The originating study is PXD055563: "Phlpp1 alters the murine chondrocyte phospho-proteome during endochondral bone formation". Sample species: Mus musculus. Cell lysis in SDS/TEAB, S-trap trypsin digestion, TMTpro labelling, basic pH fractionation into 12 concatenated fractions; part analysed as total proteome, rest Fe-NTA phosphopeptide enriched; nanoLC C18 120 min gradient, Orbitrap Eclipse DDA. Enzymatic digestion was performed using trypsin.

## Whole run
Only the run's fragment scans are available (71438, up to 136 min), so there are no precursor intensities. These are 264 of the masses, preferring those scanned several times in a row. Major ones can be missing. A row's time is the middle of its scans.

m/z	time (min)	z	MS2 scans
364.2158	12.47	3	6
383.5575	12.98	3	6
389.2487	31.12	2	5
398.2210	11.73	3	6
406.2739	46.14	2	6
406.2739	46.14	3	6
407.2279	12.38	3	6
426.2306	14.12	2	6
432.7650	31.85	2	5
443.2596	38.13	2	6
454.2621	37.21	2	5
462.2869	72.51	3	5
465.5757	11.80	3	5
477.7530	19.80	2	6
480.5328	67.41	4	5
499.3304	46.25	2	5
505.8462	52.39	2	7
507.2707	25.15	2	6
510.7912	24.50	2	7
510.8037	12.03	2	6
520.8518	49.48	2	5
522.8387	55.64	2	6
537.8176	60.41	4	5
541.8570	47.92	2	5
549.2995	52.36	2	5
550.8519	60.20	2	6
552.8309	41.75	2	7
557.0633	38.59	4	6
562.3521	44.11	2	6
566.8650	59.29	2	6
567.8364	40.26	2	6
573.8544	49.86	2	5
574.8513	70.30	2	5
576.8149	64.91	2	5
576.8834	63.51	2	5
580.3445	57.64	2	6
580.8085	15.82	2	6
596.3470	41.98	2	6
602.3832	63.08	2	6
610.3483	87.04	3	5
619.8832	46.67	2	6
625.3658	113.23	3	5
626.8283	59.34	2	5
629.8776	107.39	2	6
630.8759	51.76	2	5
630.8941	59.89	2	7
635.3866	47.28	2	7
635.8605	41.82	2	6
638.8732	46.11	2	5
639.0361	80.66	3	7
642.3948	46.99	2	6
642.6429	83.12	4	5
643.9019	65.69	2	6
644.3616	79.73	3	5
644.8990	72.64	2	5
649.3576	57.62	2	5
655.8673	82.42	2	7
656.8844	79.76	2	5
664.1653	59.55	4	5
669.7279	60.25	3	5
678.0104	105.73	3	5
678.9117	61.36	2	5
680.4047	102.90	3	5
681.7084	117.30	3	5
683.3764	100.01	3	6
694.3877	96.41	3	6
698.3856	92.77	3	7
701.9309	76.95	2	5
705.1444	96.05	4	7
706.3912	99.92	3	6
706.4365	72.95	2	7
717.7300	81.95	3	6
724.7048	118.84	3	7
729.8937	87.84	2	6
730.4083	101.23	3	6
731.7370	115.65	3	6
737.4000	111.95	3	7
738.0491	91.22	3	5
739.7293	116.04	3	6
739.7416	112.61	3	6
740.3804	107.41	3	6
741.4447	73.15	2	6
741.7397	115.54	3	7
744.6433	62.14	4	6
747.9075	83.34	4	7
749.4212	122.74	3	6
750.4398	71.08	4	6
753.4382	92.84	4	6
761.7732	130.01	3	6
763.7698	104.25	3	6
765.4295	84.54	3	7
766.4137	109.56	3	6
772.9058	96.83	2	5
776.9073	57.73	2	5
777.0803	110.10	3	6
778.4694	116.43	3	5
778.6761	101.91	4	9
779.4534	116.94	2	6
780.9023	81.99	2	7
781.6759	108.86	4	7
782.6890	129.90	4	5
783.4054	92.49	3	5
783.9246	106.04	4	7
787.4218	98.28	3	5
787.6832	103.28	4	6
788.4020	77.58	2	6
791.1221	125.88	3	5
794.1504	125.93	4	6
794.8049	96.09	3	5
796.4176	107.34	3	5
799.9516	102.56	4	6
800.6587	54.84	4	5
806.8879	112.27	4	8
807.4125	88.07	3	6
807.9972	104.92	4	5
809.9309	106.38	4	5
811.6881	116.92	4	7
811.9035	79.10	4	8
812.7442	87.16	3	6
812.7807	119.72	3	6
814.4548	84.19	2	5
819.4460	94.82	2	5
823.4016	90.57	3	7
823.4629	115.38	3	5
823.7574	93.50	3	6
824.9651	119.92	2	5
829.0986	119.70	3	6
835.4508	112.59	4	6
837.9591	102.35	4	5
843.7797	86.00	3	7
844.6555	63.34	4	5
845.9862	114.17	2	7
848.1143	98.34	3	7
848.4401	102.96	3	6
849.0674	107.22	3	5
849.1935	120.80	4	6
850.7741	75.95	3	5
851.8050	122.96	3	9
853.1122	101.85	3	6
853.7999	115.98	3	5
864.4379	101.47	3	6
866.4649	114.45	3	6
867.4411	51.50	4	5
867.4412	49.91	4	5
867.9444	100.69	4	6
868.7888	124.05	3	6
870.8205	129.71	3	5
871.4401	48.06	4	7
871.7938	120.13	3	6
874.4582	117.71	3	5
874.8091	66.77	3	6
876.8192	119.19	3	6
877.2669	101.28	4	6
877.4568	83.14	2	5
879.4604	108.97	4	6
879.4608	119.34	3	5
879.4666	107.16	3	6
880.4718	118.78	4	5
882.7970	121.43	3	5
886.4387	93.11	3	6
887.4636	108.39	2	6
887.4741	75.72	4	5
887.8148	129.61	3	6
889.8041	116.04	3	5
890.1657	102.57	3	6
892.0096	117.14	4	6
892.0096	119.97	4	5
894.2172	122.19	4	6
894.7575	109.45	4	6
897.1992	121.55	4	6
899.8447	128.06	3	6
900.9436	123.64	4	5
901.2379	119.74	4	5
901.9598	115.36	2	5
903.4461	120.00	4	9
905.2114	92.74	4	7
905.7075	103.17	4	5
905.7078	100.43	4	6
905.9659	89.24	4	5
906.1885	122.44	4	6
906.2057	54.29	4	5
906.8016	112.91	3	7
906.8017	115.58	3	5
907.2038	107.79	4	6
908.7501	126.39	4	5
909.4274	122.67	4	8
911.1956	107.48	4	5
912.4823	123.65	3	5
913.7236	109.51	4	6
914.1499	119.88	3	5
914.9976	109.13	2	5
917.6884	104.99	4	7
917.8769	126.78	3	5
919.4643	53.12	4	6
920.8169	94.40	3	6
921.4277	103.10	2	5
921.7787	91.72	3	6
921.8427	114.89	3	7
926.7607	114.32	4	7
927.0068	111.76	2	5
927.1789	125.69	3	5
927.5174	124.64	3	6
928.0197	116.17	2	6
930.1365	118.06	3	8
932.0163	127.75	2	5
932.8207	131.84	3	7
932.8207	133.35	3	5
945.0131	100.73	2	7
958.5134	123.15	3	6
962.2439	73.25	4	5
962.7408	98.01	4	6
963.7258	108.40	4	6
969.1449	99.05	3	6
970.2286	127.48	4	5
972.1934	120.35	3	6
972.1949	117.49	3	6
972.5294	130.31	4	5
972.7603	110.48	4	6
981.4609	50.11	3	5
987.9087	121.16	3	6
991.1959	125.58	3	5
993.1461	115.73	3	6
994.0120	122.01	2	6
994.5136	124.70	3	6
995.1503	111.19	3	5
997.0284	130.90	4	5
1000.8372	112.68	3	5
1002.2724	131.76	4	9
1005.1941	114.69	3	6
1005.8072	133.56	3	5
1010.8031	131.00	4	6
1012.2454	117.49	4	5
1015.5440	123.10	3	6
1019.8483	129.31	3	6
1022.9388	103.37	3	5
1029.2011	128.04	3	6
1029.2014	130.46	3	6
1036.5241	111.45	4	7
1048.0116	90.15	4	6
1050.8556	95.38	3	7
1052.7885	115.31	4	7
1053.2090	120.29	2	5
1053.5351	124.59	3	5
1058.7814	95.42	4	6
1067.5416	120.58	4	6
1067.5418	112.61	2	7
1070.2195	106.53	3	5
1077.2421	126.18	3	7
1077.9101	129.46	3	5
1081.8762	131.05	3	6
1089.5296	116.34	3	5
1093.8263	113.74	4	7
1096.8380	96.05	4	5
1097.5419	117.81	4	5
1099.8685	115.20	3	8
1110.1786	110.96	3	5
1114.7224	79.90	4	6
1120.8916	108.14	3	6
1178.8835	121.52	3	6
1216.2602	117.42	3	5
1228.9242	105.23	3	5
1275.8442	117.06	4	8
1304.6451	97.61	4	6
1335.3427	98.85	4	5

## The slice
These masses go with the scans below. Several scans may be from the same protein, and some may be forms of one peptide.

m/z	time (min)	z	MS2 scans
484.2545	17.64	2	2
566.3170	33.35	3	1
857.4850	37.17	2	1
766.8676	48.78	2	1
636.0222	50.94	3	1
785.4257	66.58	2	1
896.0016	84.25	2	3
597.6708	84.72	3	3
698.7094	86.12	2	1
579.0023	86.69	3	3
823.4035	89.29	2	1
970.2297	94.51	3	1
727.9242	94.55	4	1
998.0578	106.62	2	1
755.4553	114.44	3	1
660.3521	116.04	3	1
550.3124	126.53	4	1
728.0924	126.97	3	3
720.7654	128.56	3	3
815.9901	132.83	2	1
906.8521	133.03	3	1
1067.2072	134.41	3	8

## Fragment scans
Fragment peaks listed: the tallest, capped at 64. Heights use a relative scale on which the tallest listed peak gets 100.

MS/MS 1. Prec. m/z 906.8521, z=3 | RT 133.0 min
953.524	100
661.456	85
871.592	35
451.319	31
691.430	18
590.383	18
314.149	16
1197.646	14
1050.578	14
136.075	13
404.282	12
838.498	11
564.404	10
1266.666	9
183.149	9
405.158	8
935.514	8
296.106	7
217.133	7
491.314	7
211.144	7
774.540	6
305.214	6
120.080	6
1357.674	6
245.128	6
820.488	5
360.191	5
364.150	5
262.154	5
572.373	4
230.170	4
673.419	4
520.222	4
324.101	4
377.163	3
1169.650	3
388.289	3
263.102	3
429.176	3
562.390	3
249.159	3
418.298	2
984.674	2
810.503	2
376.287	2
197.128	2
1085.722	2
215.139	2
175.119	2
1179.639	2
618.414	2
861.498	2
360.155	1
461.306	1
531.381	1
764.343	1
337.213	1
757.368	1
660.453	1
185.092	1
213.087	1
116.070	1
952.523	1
Labelled peaks: 120.08 immonium F, 136.08 immonium Y, 183.15 internal LP-CO, 185.09 internal DP-CO, 197.13 internal LT-H2O, 211.14 internal LP, 213.09 internal DP, 215.14 internal LT, 217.13 internal PF-CO, 245.13 internal PF, 263.10 internal FD, 296.11 internal C(+57.02)Y-CO, 305.21 intact tag, 324.10 internal C(+57.02)Y, 360.16 internal FDP, 364.15 internal TFD, 376.29 a1, 404.28 b1, 405.16 internal PFC(+57.02), 451.32 y1, 491.31 b2, 562.39 a3, 564.40 y2, 572.37 b3-H2O, 590.38 b3, 661.46 y3, 673.42 b4-H2O, 691.43 b4, 774.54 y4, 810.50 a5, 820.49 b5-H2O, 838.50 b5, 871.59 y5, 935.51 b6-H2O, 953.52 b6, 984.67 y6, 1050.58 b7, 1085.72 y7, 1169.65 a8, 1179.64 b8-H2O, 1197.65 b8, 1357.67 b9
Interpretation: (+304.21)-VSVTFDPFC(+57.02)YLTLPLPLK(+304.21)
Confidence in the match: almost certain
Protein: Ubiquitin carboxyl-terminal hydrolase 4 (Usp4, P35123)

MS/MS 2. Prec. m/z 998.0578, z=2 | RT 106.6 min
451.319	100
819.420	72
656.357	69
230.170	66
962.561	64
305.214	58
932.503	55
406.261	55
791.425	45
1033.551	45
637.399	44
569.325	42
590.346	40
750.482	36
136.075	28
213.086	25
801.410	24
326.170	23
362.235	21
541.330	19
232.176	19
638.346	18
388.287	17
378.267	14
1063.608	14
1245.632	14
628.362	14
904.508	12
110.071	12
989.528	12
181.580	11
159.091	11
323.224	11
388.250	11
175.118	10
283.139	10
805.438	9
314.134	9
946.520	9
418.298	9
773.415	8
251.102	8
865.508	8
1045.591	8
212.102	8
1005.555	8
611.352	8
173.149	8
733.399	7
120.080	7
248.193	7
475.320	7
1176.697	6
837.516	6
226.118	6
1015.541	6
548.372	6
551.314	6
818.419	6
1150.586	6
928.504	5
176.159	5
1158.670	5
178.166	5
Labelled peaks: 136.08 immonium Y, 159.09 immonium W, 213.09 internal PD, 251.10 internal YS, 305.21 intact tag, 314.13 internal TPD, 326.17 internal PDL, 378.27 a1, 406.26 b1, 451.32 y1, 541.33 a2, 551.31 b2-H2O, 569.33 b2, 628.36 a3, 637.40 y2, 638.35 b3-H2O, 656.36 b3, 750.48 y3, 791.43 a4, 801.41 b4-H2O, 819.42 b4, 865.51 y4, 904.51 a5, 932.50 b5, 962.56 y5, 1005.56 a6, 1015.54 b6-H2O, 1033.55 b6, 1045.59 y6-H2O, 1063.61 y6, 1176.70 y7, 1245.63 b8
Interpretation: (+304.21)-TYSYLTPDLWK(+304.21)
Confidence in the match: almost certain
Protein: Small ribosomal subunit protein uS5 (Rps2, P25444)

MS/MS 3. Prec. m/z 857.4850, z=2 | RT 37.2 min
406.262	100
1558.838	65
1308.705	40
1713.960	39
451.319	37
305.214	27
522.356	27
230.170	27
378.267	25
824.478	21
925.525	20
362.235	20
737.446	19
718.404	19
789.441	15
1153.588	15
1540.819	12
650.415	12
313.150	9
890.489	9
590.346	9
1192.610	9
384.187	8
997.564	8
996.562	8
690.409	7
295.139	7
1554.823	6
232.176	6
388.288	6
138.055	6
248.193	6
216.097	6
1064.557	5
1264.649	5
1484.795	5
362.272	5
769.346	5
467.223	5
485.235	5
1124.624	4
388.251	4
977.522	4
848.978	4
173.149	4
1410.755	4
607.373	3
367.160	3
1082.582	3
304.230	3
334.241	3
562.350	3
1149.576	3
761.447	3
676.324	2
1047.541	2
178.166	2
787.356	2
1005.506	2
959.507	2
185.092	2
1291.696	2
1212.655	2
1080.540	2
Labelled peaks: 185.09 internal PS, 216.10 internal SQ, 295.14 internal PSQ-H2O, 305.21 intact tag, 313.15 internal PSQ, 378.27 a1, 384.19 internal PSQA, 406.26 b1, 451.32 y1, 485.24 internal PSQAT, 522.36 y2, 562.35 a3, 590.35 b3, 650.42 y3, 690.41 a4, 718.40 b4, 737.45 y4, 761.45 a5, 789.44 b5, 824.48 y5, 848.98 parent-NH3^2+, 890.49 b6, 925.53 y6, 959.51 b7-H2O, 977.52 b7, 996.56 y7, 997.56 y7 isotope, 1064.56 b8, 1124.62 y8, 1192.61 b9, 1308.71 y10, 1713.96 parent
Interpretation: (+304.21)-TPSQATSSQAK(+304.21)
Confidence in the match: almost certain
Protein: Membrane-bound acylglycerophosphatidylinositol O-acyltransferase MBOAT7 (Mboat7, Q8CHK3)

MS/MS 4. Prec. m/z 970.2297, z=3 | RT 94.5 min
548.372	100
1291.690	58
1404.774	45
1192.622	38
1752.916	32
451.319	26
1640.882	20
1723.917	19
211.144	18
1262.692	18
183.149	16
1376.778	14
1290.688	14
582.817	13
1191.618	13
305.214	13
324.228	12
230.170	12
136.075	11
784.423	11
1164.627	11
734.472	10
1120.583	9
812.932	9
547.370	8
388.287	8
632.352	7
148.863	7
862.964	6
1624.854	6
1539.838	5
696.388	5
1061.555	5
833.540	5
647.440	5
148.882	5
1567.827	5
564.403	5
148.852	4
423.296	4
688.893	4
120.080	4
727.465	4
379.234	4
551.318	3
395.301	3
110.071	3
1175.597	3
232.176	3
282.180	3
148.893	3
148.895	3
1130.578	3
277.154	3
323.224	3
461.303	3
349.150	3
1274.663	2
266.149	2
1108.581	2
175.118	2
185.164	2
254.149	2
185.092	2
Labelled peaks: 136.08 immonium Y, 183.15 internal PL-CO, 185.09 internal PS, 211.14 internal PL, 277.15 internal LY, 305.21 intact tag, 324.23 y3^2+, 349.15 internal YGQ, 423.30 internal PLLV, 451.32 y1, 548.37 y2, 647.44 y3, 734.47 y4, 784.42 b13^2+, 812.93 b14^2+, 833.54 y5, 1164.63 a10, 1175.60 b10-NH3, 1192.62 b10, 1274.66 b11-NH3, 1291.69 b11, 1376.78 a12, 1404.77 b12, 1539.84 a13, 1567.83 b13, 1624.85 b14, 1752.92 b15
Interpretation: (+304.21)-SRPSSASSGAVLYGQPLLVSVPK(+304.21)
Confidence in the match: almost certain
Protein: Ubiquitin carboxyl-terminal hydrolase 4 (Usp4, P35123)

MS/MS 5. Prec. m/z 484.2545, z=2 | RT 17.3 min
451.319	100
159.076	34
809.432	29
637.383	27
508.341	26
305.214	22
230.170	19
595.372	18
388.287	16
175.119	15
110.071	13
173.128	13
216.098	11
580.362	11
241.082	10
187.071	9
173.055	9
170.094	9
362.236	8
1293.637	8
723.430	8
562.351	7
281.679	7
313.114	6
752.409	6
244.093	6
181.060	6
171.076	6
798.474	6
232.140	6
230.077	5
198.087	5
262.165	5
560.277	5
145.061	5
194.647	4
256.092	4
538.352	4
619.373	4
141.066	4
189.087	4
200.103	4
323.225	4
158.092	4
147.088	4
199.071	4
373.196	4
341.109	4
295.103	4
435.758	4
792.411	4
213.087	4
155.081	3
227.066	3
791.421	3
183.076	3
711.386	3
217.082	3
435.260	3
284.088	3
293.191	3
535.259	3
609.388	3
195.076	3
Labelled peaks: 141.07 b2-H2O, 145.06 internal GD-CO, 159.08 b2, 173.06 internal GD, 187.07 internal GE, 198.09 b3-H2O, 216.10 b3, 230.08 internal GDG, 244.09 internal AGD, 305.21 intact tag, 313.11 b4-H2O, 451.32 y1, 562.35 y2-H2O, 580.36 y2, 619.37 y3-H2O, 637.38 y3, 752.41 y4, 791.42 y5-H2O, 792.41 y5-NH3, 809.43 y5
Interpretation: SAGDGEK(+304.21)
Confidence in the match: almost certain
Protein: Spliceosome-associated protein CWC27 homolog (Cwc27, Q3TKY6)

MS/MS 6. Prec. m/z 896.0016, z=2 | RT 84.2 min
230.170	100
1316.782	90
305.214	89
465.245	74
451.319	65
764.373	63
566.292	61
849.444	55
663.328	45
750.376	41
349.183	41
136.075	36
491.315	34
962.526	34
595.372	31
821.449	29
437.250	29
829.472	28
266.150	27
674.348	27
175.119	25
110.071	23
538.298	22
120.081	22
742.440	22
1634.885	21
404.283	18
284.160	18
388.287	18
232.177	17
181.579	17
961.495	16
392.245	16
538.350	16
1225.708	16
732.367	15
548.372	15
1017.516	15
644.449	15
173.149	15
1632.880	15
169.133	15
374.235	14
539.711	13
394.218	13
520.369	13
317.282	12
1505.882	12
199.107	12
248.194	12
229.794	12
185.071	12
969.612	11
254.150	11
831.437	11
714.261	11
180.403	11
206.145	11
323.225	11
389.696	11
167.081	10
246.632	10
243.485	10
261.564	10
Labelled peaks: 120.08 immonium F, 266.15 internal PSV-H2O, 284.16 internal PSV, 305.21 intact tag, 437.25 a1, 451.32 y1, 465.25 b1, 538.30 a2, 538.35 y2, 566.29 b2, 595.37 y3, 732.37 b4-H2O, 742.44 y4, 750.38 b4, 821.45 a5, 829.47 y5, 831.44 b5-H2O, 849.44 b5, 962.53 b6, 1225.71 y9
Interpretation: (+304.21)-C(+57.02)TPSVISFGSK(+304.21)
Confidence in the match: almost certain
Protein: Heat shock protein 105 kDa (Hsph1, Q61699)
Further peaks fit a co-eluting peptide: (+304.21)-AGDDTPVGYSVPIK(+304.21)PLDSSR (3+), giving 175.12 y1, 349.18 y3, 663.33 b4, 674.35 y6, 764.37 b5, 1017.52 b8, 1316.78 y9

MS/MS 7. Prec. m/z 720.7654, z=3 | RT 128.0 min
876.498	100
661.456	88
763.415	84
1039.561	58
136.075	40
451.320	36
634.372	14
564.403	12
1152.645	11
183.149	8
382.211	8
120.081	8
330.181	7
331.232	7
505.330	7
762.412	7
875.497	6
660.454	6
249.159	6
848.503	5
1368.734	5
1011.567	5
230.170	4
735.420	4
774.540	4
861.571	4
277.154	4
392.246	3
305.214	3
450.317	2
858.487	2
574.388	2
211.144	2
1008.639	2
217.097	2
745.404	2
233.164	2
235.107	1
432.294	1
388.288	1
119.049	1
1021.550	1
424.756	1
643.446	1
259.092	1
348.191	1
Labelled peaks: 120.08 immonium F, 136.08 immonium Y, 183.15 internal LP-CO, 211.14 internal LP, 217.10 internal FS-H2O, 235.11 internal FS, 249.16 internal IY-CO, 259.09 internal EE, 277.15 internal IY, 305.21 intact tag, 330.18 internal LFS-H2O, 331.23 y3^2+, 348.19 internal LFS, 392.25 b1, 451.32 y1, 505.33 b2, 564.40 y2, 634.37 b3, 643.45 y3-H2O, 661.46 y3, 735.42 a4, 745.40 b4-H2O, 763.42 b4, 774.54 y4, 848.50 a5, 858.49 b5-H2O, 861.57 y5, 876.50 b5, 1008.64 y6, 1011.57 a6, 1021.55 b6-H2O, 1039.56 b6, 1152.65 b7, 1368.73 b9-H2O
Interpretation: (+304.21)-SLEEIYLFSLPIK(+304.21)
Confidence in the match: almost certain
Protein: Small ribosomal subunit protein uS5 (Rps2, P25444)

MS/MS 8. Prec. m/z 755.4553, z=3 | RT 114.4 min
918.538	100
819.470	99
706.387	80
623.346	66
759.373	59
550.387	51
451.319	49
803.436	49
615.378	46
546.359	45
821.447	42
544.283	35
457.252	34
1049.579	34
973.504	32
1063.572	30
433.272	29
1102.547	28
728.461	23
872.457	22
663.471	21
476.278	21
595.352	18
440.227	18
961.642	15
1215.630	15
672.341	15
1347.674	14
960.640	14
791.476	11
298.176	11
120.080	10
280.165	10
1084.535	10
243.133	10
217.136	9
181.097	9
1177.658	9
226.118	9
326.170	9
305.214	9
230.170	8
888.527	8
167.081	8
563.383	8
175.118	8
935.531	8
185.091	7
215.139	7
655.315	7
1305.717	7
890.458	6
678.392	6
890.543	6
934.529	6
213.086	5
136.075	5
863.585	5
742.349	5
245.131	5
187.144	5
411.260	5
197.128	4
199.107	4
Labelled peaks: 120.08 immonium F, 280.17 internal PSL-H2O, 298.18 internal PSL, 305.21 intact tag, 411.26 internal PSLI, 451.32 y1, 476.28 b2, 550.39 y2, 595.35 a3, 623.35 b3, 663.47 y3, 803.44 b5-H2O, 821.45 b5, 863.59 y5, 934.53 b6, 960.64 y6, 961.64 y6 isotope, 1063.57 b7
Interpretation: (+304.21)-GNFPTLELQPSLIVK(+304.21)
Confidence in the match: almost certain
Protein: Terminal nucleotidyltransferase 5A (Tent5a, D3Z5S8)

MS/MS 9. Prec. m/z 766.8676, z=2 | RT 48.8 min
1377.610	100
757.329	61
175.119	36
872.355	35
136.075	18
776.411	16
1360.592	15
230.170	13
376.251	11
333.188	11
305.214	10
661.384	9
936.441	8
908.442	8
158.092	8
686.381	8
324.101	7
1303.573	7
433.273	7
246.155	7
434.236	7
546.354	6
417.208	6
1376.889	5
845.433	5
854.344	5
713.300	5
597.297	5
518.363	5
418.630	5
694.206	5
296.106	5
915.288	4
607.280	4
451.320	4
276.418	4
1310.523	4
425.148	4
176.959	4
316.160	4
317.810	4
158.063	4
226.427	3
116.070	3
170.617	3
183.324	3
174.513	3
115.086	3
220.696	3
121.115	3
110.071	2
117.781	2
Labelled peaks: 136.08 immonium Y, 158.09 y1-NH3, 175.12 y1, 246.16 y2, 296.11 internal C(+57.02)Y-CO, 305.21 intact tag, 316.16 y3-NH3, 324.10 internal C(+57.02)Y, 333.19 y3, 376.25 b1, 417.21 y4-NH3, 425.15 internal C(+57.02)YT, 433.27 b2, 434.24 y4, 518.36 a3, 546.35 b3, 597.30 y5, 661.38 b4, 757.33 y6, 776.41 b5, 854.34 y7-H2O, 872.36 y7, 908.44 a6, 936.44 b6
Interpretation: (+304.21)-AGIDDC(+57.02)YTSAR
Confidence in the match: almost certain
Protein: Small ribosomal subunit protein uS5 (Rps2, P25444)

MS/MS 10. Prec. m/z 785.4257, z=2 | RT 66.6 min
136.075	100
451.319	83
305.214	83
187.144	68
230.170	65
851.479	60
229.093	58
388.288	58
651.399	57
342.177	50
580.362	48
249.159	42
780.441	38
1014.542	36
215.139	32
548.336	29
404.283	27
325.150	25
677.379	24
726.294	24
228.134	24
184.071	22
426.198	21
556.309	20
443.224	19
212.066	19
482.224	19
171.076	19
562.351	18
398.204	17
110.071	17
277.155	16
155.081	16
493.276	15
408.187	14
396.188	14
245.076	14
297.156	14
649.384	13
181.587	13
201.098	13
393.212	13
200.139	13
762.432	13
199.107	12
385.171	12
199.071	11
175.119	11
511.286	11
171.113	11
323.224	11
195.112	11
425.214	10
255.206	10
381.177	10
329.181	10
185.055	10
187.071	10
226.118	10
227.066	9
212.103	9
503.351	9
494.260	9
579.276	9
Labelled peaks: 136.08 immonium Y, 187.14 a2, 215.14 b2, 305.21 intact tag, 329.18 b3, 342.18 internal LNN, 425.21 b4-H2O, 426.20 b4-NH3, 443.22 b4, 451.32 y1, 556.31 b5, 562.35 y2-H2O, 580.36 y2, 651.40 y3, 762.43 y4-H2O, 780.44 y4, 851.48 y5, 1014.54 y6
Interpretation: TLNNLYAEAEK(+304.21)
Confidence in the match: almost certain
Protein: Golgin subfamily A member 7 (Golga7, Q91W53)

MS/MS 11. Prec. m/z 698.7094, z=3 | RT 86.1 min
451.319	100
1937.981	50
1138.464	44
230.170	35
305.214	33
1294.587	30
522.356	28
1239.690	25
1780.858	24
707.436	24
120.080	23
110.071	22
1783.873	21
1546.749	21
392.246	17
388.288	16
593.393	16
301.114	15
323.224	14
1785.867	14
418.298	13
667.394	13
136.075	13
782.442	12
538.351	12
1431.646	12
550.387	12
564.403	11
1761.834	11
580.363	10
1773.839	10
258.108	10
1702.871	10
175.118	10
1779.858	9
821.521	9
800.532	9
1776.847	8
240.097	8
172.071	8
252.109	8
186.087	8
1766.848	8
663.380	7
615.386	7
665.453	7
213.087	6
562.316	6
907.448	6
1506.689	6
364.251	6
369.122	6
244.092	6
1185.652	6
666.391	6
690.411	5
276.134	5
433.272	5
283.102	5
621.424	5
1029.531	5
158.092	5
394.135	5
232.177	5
Labelled peaks: 110.07 immonium H, 120.08 immonium F, 136.08 immonium Y, 305.21 intact tag, 364.25 a1, 392.25 b1, 451.32 y1, 550.39 y2, 800.53 y4, 1185.65 y7, 1294.59 b8, 1431.65 b9, 1702.87 y11
Interpretation: (+304.21)-SPYQEFTDHLVK(+304.21) with a sodium ion in place of a proton (+21.982 Da); the site is not settled
Confidence in the match: highly likely
Protein: Small ribosomal subunit protein uS5 (Rps2, P25444)

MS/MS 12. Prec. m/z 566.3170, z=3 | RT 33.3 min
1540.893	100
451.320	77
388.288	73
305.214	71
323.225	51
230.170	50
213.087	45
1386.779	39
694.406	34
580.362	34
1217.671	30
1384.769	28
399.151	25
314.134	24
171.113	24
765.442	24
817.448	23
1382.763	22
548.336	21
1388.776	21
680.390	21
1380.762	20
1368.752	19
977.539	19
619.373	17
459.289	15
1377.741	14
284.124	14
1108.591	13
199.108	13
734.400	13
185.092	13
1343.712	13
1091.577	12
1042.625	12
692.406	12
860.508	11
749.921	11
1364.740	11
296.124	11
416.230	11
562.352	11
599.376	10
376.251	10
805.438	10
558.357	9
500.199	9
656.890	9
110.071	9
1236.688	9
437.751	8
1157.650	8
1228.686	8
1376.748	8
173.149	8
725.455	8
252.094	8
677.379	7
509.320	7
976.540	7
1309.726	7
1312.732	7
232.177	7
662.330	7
Labelled peaks: 171.11 a2, 199.11 b2, 284.12 internal PDA, 296.12 b3-H2O, 305.21 intact tag, 314.13 b3, 399.15 internal PDAD, 451.32 y1, 500.20 b5, 562.35 y2-H2O, 580.36 y2, 599.38 y5^2+, 619.37 internal ADK(+304.21), 656.89 y6^2+, 677.38 y3-NH3, 692.41 y7^2+, 694.41 y3, 734.40 internal DADK(+304.21), 749.92 y8^2+, 765.44 y4
Interpretation: TPDADK(+304.21)ANEK(+304.21)
Confidence in the match: almost certain
Protein: Heat shock protein 105 kDa (Hsph1, Q61699)

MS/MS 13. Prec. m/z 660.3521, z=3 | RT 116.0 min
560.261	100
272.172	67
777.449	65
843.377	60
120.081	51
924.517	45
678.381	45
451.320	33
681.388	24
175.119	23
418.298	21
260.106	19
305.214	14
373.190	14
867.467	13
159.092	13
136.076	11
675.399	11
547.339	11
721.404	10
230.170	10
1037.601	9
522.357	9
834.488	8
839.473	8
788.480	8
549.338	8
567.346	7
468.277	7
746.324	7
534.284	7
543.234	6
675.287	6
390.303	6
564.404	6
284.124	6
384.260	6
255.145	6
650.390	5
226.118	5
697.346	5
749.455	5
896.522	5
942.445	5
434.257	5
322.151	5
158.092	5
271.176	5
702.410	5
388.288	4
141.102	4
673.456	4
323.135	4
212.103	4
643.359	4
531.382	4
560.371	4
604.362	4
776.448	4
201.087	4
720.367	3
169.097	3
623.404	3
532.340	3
Labelled peaks: 120.08 immonium F, 141.10 internal PA-CO, 158.09 y1-NH3, 169.10 internal PA, 175.12 y1, 226.12 internal PQ, 284.12 internal PAD, 305.21 intact tag, 390.30 a1, 418.30 b1, 543.23 y4-NH3, 549.34 b2, 560.26 y4, 650.39 a3, 675.29 y5, 678.38 b3, 746.32 y6, 749.46 a4, 777.45 b4, 843.38 y7, 896.52 a5, 924.52 b5, 942.45 y8, 1037.60 b6
Interpretation: (+304.21)-IMEVFLVPADPQC(+57.02)R
Confidence in the match: almost certain
Protein: Ubiquitin carboxyl-terminal hydrolase 4 (Usp4, P35123)

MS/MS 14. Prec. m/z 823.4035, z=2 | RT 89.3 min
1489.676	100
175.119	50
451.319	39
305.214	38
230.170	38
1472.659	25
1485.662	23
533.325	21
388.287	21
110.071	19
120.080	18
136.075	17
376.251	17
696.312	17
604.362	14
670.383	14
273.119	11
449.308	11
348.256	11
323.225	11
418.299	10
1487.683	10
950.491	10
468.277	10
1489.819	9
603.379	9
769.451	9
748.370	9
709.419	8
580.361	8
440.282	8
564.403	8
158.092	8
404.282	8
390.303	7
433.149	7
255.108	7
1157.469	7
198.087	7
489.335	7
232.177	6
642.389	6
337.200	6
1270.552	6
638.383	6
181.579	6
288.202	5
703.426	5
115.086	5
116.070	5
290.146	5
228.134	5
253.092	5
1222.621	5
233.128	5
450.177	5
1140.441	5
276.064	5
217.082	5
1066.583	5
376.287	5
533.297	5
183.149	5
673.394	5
Labelled peaks: 120.08 immonium F, 158.09 y1-NH3, 175.12 y1, 273.12 y2-NH3, 290.15 y2, 305.21 intact tag, 348.26 a1, 376.25 b1, 433.15 y3-NH3, 450.18 y3, 489.34 b2, 603.38 b3, 696.31 y5, 950.49 b6, 1140.44 y9-NH3, 1157.47 y9, 1270.55 y10
Interpretation: (+304.21)-ALNMSEFVC(+57.02)DR
Confidence in the match: almost certain
Protein: Ubiquitin carboxyl-terminal hydrolase 4 (Usp4, P35123)

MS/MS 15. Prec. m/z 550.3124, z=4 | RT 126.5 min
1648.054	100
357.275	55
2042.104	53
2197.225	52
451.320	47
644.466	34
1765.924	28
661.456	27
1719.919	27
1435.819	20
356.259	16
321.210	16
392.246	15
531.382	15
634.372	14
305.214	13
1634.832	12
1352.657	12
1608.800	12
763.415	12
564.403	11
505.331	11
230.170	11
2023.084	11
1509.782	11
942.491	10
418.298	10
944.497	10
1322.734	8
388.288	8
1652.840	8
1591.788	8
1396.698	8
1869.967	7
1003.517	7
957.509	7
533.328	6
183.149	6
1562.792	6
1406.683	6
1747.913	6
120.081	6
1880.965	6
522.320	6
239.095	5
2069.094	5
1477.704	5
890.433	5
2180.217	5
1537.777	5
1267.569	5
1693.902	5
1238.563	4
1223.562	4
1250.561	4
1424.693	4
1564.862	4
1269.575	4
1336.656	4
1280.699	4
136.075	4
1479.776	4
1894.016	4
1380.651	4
Labelled peaks: none made
Interpretation: unknown

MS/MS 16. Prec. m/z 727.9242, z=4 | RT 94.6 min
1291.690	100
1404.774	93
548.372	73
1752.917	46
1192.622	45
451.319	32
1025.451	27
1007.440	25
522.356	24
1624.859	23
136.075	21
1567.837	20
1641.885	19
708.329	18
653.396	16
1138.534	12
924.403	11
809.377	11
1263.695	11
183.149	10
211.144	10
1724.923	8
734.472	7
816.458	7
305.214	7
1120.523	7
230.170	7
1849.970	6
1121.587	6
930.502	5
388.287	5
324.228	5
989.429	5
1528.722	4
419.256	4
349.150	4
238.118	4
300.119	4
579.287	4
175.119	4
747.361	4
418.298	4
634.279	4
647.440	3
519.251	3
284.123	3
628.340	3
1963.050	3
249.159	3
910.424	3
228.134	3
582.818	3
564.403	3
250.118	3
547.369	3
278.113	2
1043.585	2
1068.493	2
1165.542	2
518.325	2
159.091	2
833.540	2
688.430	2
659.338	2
The same neutral mass as scan 4, in a different charge state and at about the same time. Recurring here: scan 4's b14, b15, y1, y2, y3, y3^2+, y4 and y5.
Labelled peaks: 136.08 immonium Y, 183.15 internal PL-CO, 211.14 internal PL, 228.13 internal GAV, 305.21 intact tag, 324.23 y3^2+, 349.15 internal YGQ, 451.32 y1, 548.37 y2, 647.44 y3, 734.47 y4, 833.54 y5, 1121.59 b9, 1192.62 b10, 1263.70 a11, 1291.69 b11, 1404.77 b12, 1567.84 b13, 1624.86 b14, 1724.92 a15, 1752.92 b15, 1849.97 b16, 1963.05 b17
Interpretation: (+304.21)-SRPSSASSGAVLYGQPLLVSVPK(+304.21)
Confidence in the match: almost certain
Protein: Ubiquitin carboxyl-terminal hydrolase 4 (Usp4, P35123)
Further peaks fit a co-eluting peptide: (+304.21)-NC(+57.02)ETDTLINYMAK(+304.21) (3+), giving 522.36 y2, 579.29 b2, 653.40 y3, 708.33 b3, 809.38 b4, 816.46 y4, 924.40 b5, 930.50 y5, 1025.45 b6, 1043.59 y6, 1138.53 b7, 1528.72 b10

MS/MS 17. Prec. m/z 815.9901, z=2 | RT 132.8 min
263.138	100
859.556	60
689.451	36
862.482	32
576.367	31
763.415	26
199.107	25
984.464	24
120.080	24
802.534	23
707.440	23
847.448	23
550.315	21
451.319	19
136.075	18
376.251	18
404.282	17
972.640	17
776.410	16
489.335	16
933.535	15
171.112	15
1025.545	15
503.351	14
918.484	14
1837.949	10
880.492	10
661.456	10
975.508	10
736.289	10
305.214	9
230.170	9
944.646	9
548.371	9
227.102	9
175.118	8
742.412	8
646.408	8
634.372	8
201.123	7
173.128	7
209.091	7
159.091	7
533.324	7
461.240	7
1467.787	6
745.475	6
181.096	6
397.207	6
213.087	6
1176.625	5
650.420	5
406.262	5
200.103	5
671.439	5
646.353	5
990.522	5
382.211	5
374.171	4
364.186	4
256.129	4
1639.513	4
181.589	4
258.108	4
Labelled peaks: 120.08 immonium F, 263.14 y2, 305.21 intact tag, 364.19 y3, 376.25 b1, 397.21 internal PTPT, 461.24 y4, 489.34 b2, 548.37 a3, 576.37 b3, 661.46 a4, 671.44 b4-H2O, 689.45 b4, 802.53 b5, 859.56 b6, 944.65 a7, 972.64 b7
Interpretation: (+304.21)-ALSLLGLPTPTPF
Confidence in the match: almost certain
Protein: Membrane-bound acylglycerophosphatidylinositol O-acyltransferase MBOAT7 (Mboat7, Q8CHK3)

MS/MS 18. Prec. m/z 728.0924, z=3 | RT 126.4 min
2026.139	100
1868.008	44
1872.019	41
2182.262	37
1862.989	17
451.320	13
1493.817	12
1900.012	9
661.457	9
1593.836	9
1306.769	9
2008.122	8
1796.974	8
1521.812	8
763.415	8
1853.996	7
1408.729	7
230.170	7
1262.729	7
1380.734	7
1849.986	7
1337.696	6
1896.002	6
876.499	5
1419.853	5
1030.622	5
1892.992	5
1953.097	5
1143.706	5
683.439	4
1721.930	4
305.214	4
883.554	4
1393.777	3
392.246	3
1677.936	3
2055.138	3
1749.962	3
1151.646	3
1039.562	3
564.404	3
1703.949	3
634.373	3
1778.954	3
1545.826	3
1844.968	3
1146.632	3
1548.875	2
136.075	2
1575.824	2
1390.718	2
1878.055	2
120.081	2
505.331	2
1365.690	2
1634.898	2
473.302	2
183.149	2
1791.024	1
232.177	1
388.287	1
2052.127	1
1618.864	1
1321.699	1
Labelled peaks: none made
Interpretation: no reliable match

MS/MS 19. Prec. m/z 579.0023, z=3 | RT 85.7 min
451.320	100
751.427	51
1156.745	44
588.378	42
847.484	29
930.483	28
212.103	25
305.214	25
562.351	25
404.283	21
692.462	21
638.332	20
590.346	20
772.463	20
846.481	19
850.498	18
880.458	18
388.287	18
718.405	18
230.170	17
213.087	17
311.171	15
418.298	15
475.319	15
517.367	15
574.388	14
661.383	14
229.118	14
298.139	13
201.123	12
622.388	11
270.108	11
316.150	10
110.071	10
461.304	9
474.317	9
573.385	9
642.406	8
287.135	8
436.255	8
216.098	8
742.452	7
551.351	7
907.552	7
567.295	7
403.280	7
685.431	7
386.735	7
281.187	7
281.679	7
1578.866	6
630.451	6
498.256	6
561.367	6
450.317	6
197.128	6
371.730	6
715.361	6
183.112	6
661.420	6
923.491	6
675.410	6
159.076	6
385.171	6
Labelled peaks: 110.07 immonium H, 305.21 intact tag, 371.73 y4^2+, 436.26 b1, 451.32 y1, 567.30 b2, 588.38 y2, 638.33 b3, 685.43 y3, 742.45 y4, 880.46 b5
Interpretation: (+304.21)-MMALELGPHK(+304.21)
Confidence in the match: almost certain
Protein: L-xylulose reductase (Dcxr, Q91X52)

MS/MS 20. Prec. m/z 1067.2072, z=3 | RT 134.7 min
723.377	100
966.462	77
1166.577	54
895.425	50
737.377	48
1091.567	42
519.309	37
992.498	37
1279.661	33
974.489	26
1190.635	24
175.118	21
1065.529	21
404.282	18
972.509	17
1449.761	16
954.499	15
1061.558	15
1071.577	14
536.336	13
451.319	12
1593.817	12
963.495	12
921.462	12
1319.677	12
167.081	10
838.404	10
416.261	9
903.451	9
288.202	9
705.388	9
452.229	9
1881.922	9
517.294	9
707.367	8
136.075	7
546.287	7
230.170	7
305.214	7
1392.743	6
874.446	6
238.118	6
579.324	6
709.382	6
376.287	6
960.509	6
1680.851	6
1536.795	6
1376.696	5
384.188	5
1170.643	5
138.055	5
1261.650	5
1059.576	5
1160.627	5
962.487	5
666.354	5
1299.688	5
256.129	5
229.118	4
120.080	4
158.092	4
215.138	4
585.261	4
Labelled peaks: none made
Interpretation: no reliable match

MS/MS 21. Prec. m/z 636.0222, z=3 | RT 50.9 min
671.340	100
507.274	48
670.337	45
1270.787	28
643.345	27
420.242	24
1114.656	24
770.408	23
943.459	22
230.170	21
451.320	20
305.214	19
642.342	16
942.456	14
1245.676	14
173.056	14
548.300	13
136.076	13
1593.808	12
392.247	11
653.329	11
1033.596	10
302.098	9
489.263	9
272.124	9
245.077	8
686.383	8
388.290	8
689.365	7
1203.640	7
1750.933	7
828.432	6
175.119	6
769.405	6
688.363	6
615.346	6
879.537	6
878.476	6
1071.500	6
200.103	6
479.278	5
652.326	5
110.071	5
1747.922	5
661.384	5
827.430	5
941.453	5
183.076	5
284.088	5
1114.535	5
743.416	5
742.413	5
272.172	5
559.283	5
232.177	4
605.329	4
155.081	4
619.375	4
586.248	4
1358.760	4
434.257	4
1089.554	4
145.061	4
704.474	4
Labelled peaks: 175.12 y1, 272.17 y2, 305.21 intact tag, 548.30 b2, 661.38 b3, 704.47 y3, 1033.60 y6, 1245.68 y8, 1358.76 y9
Interpretation: (+304.21)-QDLPN(+0.98)AEEK(+304.21)PR
Confidence in the match: more likely than not
Protein: Heat shock protein 105 kDa (Hsph1, Q61699), if the peptide is right

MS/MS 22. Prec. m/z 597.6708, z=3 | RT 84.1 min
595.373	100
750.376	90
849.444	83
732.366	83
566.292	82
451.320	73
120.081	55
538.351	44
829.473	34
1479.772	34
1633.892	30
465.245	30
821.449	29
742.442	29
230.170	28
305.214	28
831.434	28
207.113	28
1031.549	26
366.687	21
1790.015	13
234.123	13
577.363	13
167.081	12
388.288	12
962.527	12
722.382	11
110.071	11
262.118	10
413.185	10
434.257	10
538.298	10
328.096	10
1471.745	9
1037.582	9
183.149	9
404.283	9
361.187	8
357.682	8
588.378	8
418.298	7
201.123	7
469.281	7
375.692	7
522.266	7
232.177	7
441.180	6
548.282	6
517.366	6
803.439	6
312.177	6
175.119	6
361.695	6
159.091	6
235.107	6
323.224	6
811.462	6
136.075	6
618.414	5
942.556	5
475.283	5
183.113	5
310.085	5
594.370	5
The same neutral mass as scan 6, at another charge and at about the same time. Recurring here: scan 6's b4, b5, b6, y1, y2, y3, y4 and y5.
Labelled peaks: 120.08 immonium F, 183.11 internal IS-H2O, 201.12 internal IS, 207.11 internal SF-CO, 235.11 internal SF, 305.21 intact tag, 451.32 y1, 465.25 b1, 538.30 a2, 538.35 y2, 548.28 b2-H2O, 566.29 b2, 577.36 y3-H2O, 595.37 y3, 722.38 a4, 732.37 b4-H2O, 742.44 y4, 750.38 b4, 811.46 y5-H2O, 821.45 a5, 829.47 y5, 831.43 b5-H2O, 849.44 b5, 942.56 y6, 962.53 b6, 1031.55 b7-H2O
Interpretation: (+304.21)-C(+57.02)TPSVISFGSK(+304.21)
Confidence in the match: almost certain
Protein: Heat shock protein 105 kDa (Hsph1, Q61699)

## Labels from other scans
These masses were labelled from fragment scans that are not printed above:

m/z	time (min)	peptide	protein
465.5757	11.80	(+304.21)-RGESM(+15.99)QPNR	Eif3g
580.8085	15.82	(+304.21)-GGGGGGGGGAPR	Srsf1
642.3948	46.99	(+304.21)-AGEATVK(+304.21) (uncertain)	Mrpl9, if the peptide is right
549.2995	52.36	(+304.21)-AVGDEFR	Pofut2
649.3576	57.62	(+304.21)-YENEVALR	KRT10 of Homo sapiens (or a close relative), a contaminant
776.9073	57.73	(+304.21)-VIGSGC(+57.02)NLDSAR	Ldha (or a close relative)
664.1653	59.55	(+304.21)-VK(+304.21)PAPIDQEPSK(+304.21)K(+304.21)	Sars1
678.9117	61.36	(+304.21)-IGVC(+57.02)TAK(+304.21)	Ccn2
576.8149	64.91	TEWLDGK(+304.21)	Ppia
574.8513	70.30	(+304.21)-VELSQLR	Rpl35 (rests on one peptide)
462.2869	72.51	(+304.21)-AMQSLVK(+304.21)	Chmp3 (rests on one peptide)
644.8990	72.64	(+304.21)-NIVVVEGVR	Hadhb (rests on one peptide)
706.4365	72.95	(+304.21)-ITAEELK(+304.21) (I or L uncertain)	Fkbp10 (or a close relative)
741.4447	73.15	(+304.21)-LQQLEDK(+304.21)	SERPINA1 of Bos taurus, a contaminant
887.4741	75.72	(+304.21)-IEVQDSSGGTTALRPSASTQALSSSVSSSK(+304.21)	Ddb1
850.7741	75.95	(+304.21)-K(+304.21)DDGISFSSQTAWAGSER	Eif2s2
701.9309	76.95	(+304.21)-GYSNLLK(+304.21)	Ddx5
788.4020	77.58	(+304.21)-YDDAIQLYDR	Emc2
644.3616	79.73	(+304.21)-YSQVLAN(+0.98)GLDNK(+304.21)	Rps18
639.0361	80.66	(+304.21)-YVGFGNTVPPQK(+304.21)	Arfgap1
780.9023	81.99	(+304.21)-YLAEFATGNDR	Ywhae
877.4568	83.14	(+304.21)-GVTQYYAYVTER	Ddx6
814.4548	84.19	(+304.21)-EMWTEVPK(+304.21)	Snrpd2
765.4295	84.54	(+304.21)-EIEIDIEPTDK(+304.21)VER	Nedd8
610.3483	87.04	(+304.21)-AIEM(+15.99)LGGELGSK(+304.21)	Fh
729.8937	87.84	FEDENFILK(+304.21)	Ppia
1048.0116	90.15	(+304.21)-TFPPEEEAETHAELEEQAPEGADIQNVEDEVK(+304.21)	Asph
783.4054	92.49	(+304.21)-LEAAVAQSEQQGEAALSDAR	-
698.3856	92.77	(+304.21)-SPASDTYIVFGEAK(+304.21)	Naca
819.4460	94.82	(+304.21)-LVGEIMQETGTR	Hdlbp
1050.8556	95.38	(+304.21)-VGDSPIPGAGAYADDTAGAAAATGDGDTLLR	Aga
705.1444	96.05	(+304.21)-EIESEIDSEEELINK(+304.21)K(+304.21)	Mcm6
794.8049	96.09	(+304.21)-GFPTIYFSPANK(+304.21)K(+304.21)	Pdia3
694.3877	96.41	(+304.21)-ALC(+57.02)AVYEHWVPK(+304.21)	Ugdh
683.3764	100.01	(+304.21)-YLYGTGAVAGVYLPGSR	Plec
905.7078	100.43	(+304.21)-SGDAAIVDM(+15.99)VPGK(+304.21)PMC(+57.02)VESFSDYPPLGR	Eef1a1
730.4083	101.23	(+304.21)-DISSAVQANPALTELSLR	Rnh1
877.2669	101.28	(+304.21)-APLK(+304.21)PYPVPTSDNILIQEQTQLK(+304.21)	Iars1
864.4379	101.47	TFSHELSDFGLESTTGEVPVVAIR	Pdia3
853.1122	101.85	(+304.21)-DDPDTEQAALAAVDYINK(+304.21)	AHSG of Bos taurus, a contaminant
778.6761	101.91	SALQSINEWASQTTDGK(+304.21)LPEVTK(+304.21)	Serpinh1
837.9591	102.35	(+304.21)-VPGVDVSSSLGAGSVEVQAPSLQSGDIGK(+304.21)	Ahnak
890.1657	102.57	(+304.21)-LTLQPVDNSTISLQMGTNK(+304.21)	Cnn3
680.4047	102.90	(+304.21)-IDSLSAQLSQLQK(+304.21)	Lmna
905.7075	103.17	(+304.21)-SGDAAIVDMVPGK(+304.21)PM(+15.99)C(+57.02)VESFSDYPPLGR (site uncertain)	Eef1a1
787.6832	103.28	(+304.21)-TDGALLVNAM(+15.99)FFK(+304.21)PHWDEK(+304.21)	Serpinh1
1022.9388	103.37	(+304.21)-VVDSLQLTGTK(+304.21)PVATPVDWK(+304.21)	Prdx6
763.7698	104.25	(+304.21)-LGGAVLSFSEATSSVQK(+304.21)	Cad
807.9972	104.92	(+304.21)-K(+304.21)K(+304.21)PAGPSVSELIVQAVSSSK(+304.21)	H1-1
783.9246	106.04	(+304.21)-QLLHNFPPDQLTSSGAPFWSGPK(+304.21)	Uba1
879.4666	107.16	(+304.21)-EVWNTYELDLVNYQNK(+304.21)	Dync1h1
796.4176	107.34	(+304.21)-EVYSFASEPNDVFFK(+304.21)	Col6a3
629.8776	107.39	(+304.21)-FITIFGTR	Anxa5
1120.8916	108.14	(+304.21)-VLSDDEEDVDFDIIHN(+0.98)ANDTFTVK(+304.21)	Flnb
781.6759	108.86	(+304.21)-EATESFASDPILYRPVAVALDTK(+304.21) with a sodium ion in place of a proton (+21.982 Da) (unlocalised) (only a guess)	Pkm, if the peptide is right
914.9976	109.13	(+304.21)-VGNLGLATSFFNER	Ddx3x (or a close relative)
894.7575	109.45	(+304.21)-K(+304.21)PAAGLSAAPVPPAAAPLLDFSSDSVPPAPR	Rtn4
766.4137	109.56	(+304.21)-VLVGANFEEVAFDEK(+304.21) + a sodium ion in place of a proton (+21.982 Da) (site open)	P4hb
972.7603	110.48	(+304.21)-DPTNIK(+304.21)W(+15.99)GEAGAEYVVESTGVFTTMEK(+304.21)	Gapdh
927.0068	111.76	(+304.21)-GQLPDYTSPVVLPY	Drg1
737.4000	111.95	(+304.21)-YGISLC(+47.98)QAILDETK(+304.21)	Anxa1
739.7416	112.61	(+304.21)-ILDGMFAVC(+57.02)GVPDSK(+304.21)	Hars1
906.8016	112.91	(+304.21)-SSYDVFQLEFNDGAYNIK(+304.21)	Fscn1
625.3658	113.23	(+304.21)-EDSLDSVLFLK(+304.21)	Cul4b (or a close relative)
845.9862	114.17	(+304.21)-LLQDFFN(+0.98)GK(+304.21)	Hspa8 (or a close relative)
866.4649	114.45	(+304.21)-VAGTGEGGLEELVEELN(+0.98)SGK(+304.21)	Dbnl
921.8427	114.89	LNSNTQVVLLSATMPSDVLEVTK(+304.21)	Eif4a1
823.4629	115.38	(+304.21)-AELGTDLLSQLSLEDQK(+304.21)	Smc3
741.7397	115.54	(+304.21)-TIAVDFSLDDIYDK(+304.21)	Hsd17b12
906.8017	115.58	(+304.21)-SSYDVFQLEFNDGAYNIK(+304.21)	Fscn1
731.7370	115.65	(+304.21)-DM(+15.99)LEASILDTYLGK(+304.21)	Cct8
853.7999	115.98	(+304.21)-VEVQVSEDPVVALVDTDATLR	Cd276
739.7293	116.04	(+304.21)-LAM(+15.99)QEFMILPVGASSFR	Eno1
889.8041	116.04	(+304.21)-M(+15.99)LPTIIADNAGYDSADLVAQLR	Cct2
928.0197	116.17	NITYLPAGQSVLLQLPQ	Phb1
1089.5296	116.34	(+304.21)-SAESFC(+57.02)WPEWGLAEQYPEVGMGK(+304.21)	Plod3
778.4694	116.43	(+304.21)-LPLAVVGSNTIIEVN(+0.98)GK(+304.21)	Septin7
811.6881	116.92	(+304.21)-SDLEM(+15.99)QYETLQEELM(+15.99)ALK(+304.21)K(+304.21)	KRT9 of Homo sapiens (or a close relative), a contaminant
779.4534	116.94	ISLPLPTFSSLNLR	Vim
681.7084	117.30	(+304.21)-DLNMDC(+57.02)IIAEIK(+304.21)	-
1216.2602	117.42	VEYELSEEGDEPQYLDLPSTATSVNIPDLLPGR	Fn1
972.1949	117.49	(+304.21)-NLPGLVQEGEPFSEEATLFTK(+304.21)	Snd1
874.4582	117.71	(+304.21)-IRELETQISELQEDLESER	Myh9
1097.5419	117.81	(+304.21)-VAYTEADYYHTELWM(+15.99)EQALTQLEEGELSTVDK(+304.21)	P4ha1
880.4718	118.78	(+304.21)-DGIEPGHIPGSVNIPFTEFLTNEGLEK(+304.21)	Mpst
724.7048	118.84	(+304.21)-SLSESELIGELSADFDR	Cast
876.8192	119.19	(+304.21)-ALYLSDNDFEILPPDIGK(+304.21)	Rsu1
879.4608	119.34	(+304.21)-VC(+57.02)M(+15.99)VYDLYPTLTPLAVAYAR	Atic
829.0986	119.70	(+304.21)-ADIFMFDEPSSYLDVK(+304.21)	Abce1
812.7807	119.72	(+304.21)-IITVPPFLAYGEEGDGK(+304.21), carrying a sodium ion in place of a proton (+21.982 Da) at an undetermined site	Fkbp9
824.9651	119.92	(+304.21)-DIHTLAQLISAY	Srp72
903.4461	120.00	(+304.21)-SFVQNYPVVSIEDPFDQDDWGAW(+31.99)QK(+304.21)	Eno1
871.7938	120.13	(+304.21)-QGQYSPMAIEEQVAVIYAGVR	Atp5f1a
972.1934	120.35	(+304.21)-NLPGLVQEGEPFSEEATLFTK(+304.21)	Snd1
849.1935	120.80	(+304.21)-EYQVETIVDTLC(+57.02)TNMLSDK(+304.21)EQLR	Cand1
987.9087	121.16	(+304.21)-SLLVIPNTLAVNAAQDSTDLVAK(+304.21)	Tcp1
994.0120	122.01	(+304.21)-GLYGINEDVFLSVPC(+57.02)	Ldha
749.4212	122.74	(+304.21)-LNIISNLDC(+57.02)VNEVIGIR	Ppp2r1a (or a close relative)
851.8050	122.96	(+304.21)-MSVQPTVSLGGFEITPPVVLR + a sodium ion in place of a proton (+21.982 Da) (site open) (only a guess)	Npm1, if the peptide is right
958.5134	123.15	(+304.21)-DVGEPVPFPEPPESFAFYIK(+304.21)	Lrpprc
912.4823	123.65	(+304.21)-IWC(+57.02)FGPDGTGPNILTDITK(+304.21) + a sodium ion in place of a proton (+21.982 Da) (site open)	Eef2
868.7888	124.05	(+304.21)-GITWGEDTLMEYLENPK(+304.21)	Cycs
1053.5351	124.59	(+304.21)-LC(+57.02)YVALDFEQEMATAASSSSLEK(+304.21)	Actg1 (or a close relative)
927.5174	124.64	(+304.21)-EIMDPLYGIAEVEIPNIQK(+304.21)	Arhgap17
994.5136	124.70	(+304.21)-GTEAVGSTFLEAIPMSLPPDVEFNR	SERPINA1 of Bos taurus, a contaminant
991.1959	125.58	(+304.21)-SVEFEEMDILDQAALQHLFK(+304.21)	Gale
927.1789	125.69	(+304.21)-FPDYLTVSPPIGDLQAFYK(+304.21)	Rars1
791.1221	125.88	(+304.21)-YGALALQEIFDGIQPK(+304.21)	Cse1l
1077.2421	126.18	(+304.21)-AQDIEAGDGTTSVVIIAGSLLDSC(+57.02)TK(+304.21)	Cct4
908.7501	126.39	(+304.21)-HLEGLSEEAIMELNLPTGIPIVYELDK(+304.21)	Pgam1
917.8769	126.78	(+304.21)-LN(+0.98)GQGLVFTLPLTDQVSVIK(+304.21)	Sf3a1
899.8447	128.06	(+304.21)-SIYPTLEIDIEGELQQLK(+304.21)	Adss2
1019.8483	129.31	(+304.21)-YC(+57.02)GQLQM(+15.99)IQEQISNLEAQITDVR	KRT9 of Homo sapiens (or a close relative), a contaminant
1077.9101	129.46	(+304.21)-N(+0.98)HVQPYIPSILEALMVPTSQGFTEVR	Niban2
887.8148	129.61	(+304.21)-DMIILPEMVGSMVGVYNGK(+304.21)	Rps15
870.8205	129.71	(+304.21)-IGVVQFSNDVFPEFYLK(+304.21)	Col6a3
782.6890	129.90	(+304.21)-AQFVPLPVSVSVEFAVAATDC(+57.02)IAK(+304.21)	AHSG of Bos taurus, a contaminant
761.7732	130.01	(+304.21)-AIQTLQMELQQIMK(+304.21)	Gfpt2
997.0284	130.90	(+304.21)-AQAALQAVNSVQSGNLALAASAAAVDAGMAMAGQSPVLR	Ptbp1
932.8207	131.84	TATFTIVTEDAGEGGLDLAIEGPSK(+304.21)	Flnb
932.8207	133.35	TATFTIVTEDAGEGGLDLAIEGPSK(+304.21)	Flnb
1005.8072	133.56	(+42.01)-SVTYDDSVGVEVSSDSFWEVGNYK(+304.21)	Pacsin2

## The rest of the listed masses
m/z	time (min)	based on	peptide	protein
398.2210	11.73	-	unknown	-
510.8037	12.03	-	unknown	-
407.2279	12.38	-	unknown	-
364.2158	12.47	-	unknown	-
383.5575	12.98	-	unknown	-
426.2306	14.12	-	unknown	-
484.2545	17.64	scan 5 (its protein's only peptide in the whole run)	SAGDGEK(+304.21)	Cwc27 (rests on one peptide)
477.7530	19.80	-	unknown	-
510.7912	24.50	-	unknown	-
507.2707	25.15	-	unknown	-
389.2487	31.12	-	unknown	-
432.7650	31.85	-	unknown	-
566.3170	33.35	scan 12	TPDADK(+304.21)ANEK(+304.21)	Hsph1
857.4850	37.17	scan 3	(+304.21)-TPSQATSSQAK(+304.21)	Mboat7
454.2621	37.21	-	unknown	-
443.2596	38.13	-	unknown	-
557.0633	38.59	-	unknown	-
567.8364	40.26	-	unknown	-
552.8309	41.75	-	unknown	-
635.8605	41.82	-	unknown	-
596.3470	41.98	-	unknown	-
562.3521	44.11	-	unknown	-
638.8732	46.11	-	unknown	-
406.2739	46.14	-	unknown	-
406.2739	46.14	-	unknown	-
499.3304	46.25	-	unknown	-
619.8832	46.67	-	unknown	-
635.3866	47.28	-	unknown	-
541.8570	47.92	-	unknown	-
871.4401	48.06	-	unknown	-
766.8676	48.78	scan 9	(+304.21)-AGIDDC(+57.02)YTSAR	Rps2
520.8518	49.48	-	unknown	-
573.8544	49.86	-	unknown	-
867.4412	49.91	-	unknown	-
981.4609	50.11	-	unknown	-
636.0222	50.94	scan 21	(+304.21)-QDLPN(+0.98)AEEK(+304.21)PR (uncertain)	Hsph1, if the peptide is right
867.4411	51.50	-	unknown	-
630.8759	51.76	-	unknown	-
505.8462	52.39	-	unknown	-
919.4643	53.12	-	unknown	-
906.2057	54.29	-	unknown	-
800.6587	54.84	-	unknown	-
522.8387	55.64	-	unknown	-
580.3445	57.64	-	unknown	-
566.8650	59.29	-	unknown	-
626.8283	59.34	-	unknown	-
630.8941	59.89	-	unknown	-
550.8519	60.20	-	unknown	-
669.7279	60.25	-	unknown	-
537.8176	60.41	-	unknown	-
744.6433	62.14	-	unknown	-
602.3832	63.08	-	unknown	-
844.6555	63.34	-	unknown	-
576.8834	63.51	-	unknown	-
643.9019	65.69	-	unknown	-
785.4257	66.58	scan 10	TLNNLYAEAEK(+304.21)	Golga7
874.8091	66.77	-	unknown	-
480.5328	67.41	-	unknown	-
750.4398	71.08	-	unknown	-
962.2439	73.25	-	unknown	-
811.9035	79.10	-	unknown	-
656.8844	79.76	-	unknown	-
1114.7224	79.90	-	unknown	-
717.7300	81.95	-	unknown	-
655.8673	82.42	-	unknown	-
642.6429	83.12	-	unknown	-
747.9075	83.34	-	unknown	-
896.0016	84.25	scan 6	(+304.21)-C(+57.02)TPSVISFGSK(+304.21)	Hsph1
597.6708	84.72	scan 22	(+304.21)-C(+57.02)TPSVISFGSK(+304.21)	Hsph1
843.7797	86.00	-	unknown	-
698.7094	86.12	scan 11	(+304.21)-SPYQEFTDHLVK(+304.21) and a sodium ion in place of a proton (+21.982 Da), position not fixed by the fragments	Rps2
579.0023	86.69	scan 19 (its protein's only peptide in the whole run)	(+304.21)-MMALELGPHK(+304.21)	Dcxr (rests on one peptide)
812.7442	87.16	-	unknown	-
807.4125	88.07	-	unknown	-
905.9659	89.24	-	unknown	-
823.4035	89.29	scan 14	(+304.21)-ALNMSEFVC(+57.02)DR	Usp4
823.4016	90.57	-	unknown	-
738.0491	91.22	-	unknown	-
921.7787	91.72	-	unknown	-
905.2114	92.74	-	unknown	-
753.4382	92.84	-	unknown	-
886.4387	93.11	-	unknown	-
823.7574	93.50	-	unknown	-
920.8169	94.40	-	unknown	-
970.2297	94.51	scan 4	(+304.21)-SRPSSASSGAVLYGQPLLVSVPK(+304.21)	Usp4
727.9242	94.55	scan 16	(+304.21)-SRPSSASSGAVLYGQPLLVSVPK(+304.21)	Usp4
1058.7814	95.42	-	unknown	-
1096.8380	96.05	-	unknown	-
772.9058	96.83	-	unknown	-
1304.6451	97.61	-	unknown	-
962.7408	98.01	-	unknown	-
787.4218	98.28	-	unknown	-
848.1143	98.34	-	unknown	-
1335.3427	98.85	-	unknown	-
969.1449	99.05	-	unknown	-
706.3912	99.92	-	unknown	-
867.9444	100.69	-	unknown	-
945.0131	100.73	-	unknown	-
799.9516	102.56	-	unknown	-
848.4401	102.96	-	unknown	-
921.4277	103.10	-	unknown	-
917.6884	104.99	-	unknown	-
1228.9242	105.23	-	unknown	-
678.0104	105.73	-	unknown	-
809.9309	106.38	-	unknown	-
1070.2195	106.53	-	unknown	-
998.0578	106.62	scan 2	(+304.21)-TYSYLTPDLWK(+304.21)	Rps2
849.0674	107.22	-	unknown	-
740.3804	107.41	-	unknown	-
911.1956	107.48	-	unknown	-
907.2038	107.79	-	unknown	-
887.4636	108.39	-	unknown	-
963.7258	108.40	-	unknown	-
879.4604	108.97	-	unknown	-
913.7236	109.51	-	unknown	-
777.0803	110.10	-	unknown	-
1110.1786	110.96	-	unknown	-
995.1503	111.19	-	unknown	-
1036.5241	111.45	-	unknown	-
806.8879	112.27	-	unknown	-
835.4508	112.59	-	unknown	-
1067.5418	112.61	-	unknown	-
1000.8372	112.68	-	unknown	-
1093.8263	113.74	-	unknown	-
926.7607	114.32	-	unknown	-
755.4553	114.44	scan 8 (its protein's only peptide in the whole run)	(+304.21)-GNFPTLELQPSLIVK(+304.21)	Tent5a (rests on one peptide)
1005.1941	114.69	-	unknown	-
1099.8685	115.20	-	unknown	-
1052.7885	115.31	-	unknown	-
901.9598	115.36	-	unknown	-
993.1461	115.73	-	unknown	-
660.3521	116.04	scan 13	(+304.21)-IMEVFLVPADPQC(+57.02)R	Usp4
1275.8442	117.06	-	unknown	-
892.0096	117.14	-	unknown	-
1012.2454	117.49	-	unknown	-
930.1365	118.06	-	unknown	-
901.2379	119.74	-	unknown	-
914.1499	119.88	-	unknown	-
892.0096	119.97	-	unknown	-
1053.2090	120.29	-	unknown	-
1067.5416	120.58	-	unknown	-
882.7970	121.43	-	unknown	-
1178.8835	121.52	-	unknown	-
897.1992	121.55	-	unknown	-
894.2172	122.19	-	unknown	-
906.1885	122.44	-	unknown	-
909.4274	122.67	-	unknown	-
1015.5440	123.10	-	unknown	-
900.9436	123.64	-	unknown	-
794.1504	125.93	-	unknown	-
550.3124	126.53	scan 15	unknown	-
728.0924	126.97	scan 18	unknown	-
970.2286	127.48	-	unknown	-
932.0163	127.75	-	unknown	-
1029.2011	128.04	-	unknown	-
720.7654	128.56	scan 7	(+304.21)-SLEEIYLFSLPIK(+304.21)	Rps2
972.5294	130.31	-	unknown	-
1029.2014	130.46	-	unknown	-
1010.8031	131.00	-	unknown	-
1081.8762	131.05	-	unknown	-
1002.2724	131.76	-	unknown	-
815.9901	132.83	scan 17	(+304.21)-ALSLLGLPTPTPF	Mboat7
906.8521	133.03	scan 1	(+304.21)-VSVTFDPFC(+57.02)YLTLPLPLK(+304.21)	Usp4
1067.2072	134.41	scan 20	unknown	-

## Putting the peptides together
- Scans 1, 4, 13, 14 and 16: 4 peptides of Ubiquitin carboxyl-terminal hydrolase 4 (Usp4, P35123). These scans cover residues 467-484, 488-501, 589-611 and 847-857 of its 962 residues.
- Scans 2, 7, 9 and 11: 4 peptides of Small ribosomal subunit protein uS5 (Rps2, P25444). These scans cover residues 77-89, 217-227, 247-257 and 264-275 of its 293 residues.
- Scans 3 and 17: 2 peptides of Membrane-bound acylglycerophosphatidylinositol O-acyltransferase MBOAT7 (Mboat7, Q8CHK3). These scans cover residues 88-100 and 457-467 of its 473 residues.
- Scans 6, 12 and 22: 2 peptides of Heat shock protein 105 kDa (Hsph1, Q61699). These scans cover residues 34-44 and 568-577 of its 858 residues. Scan 21 may belong here too.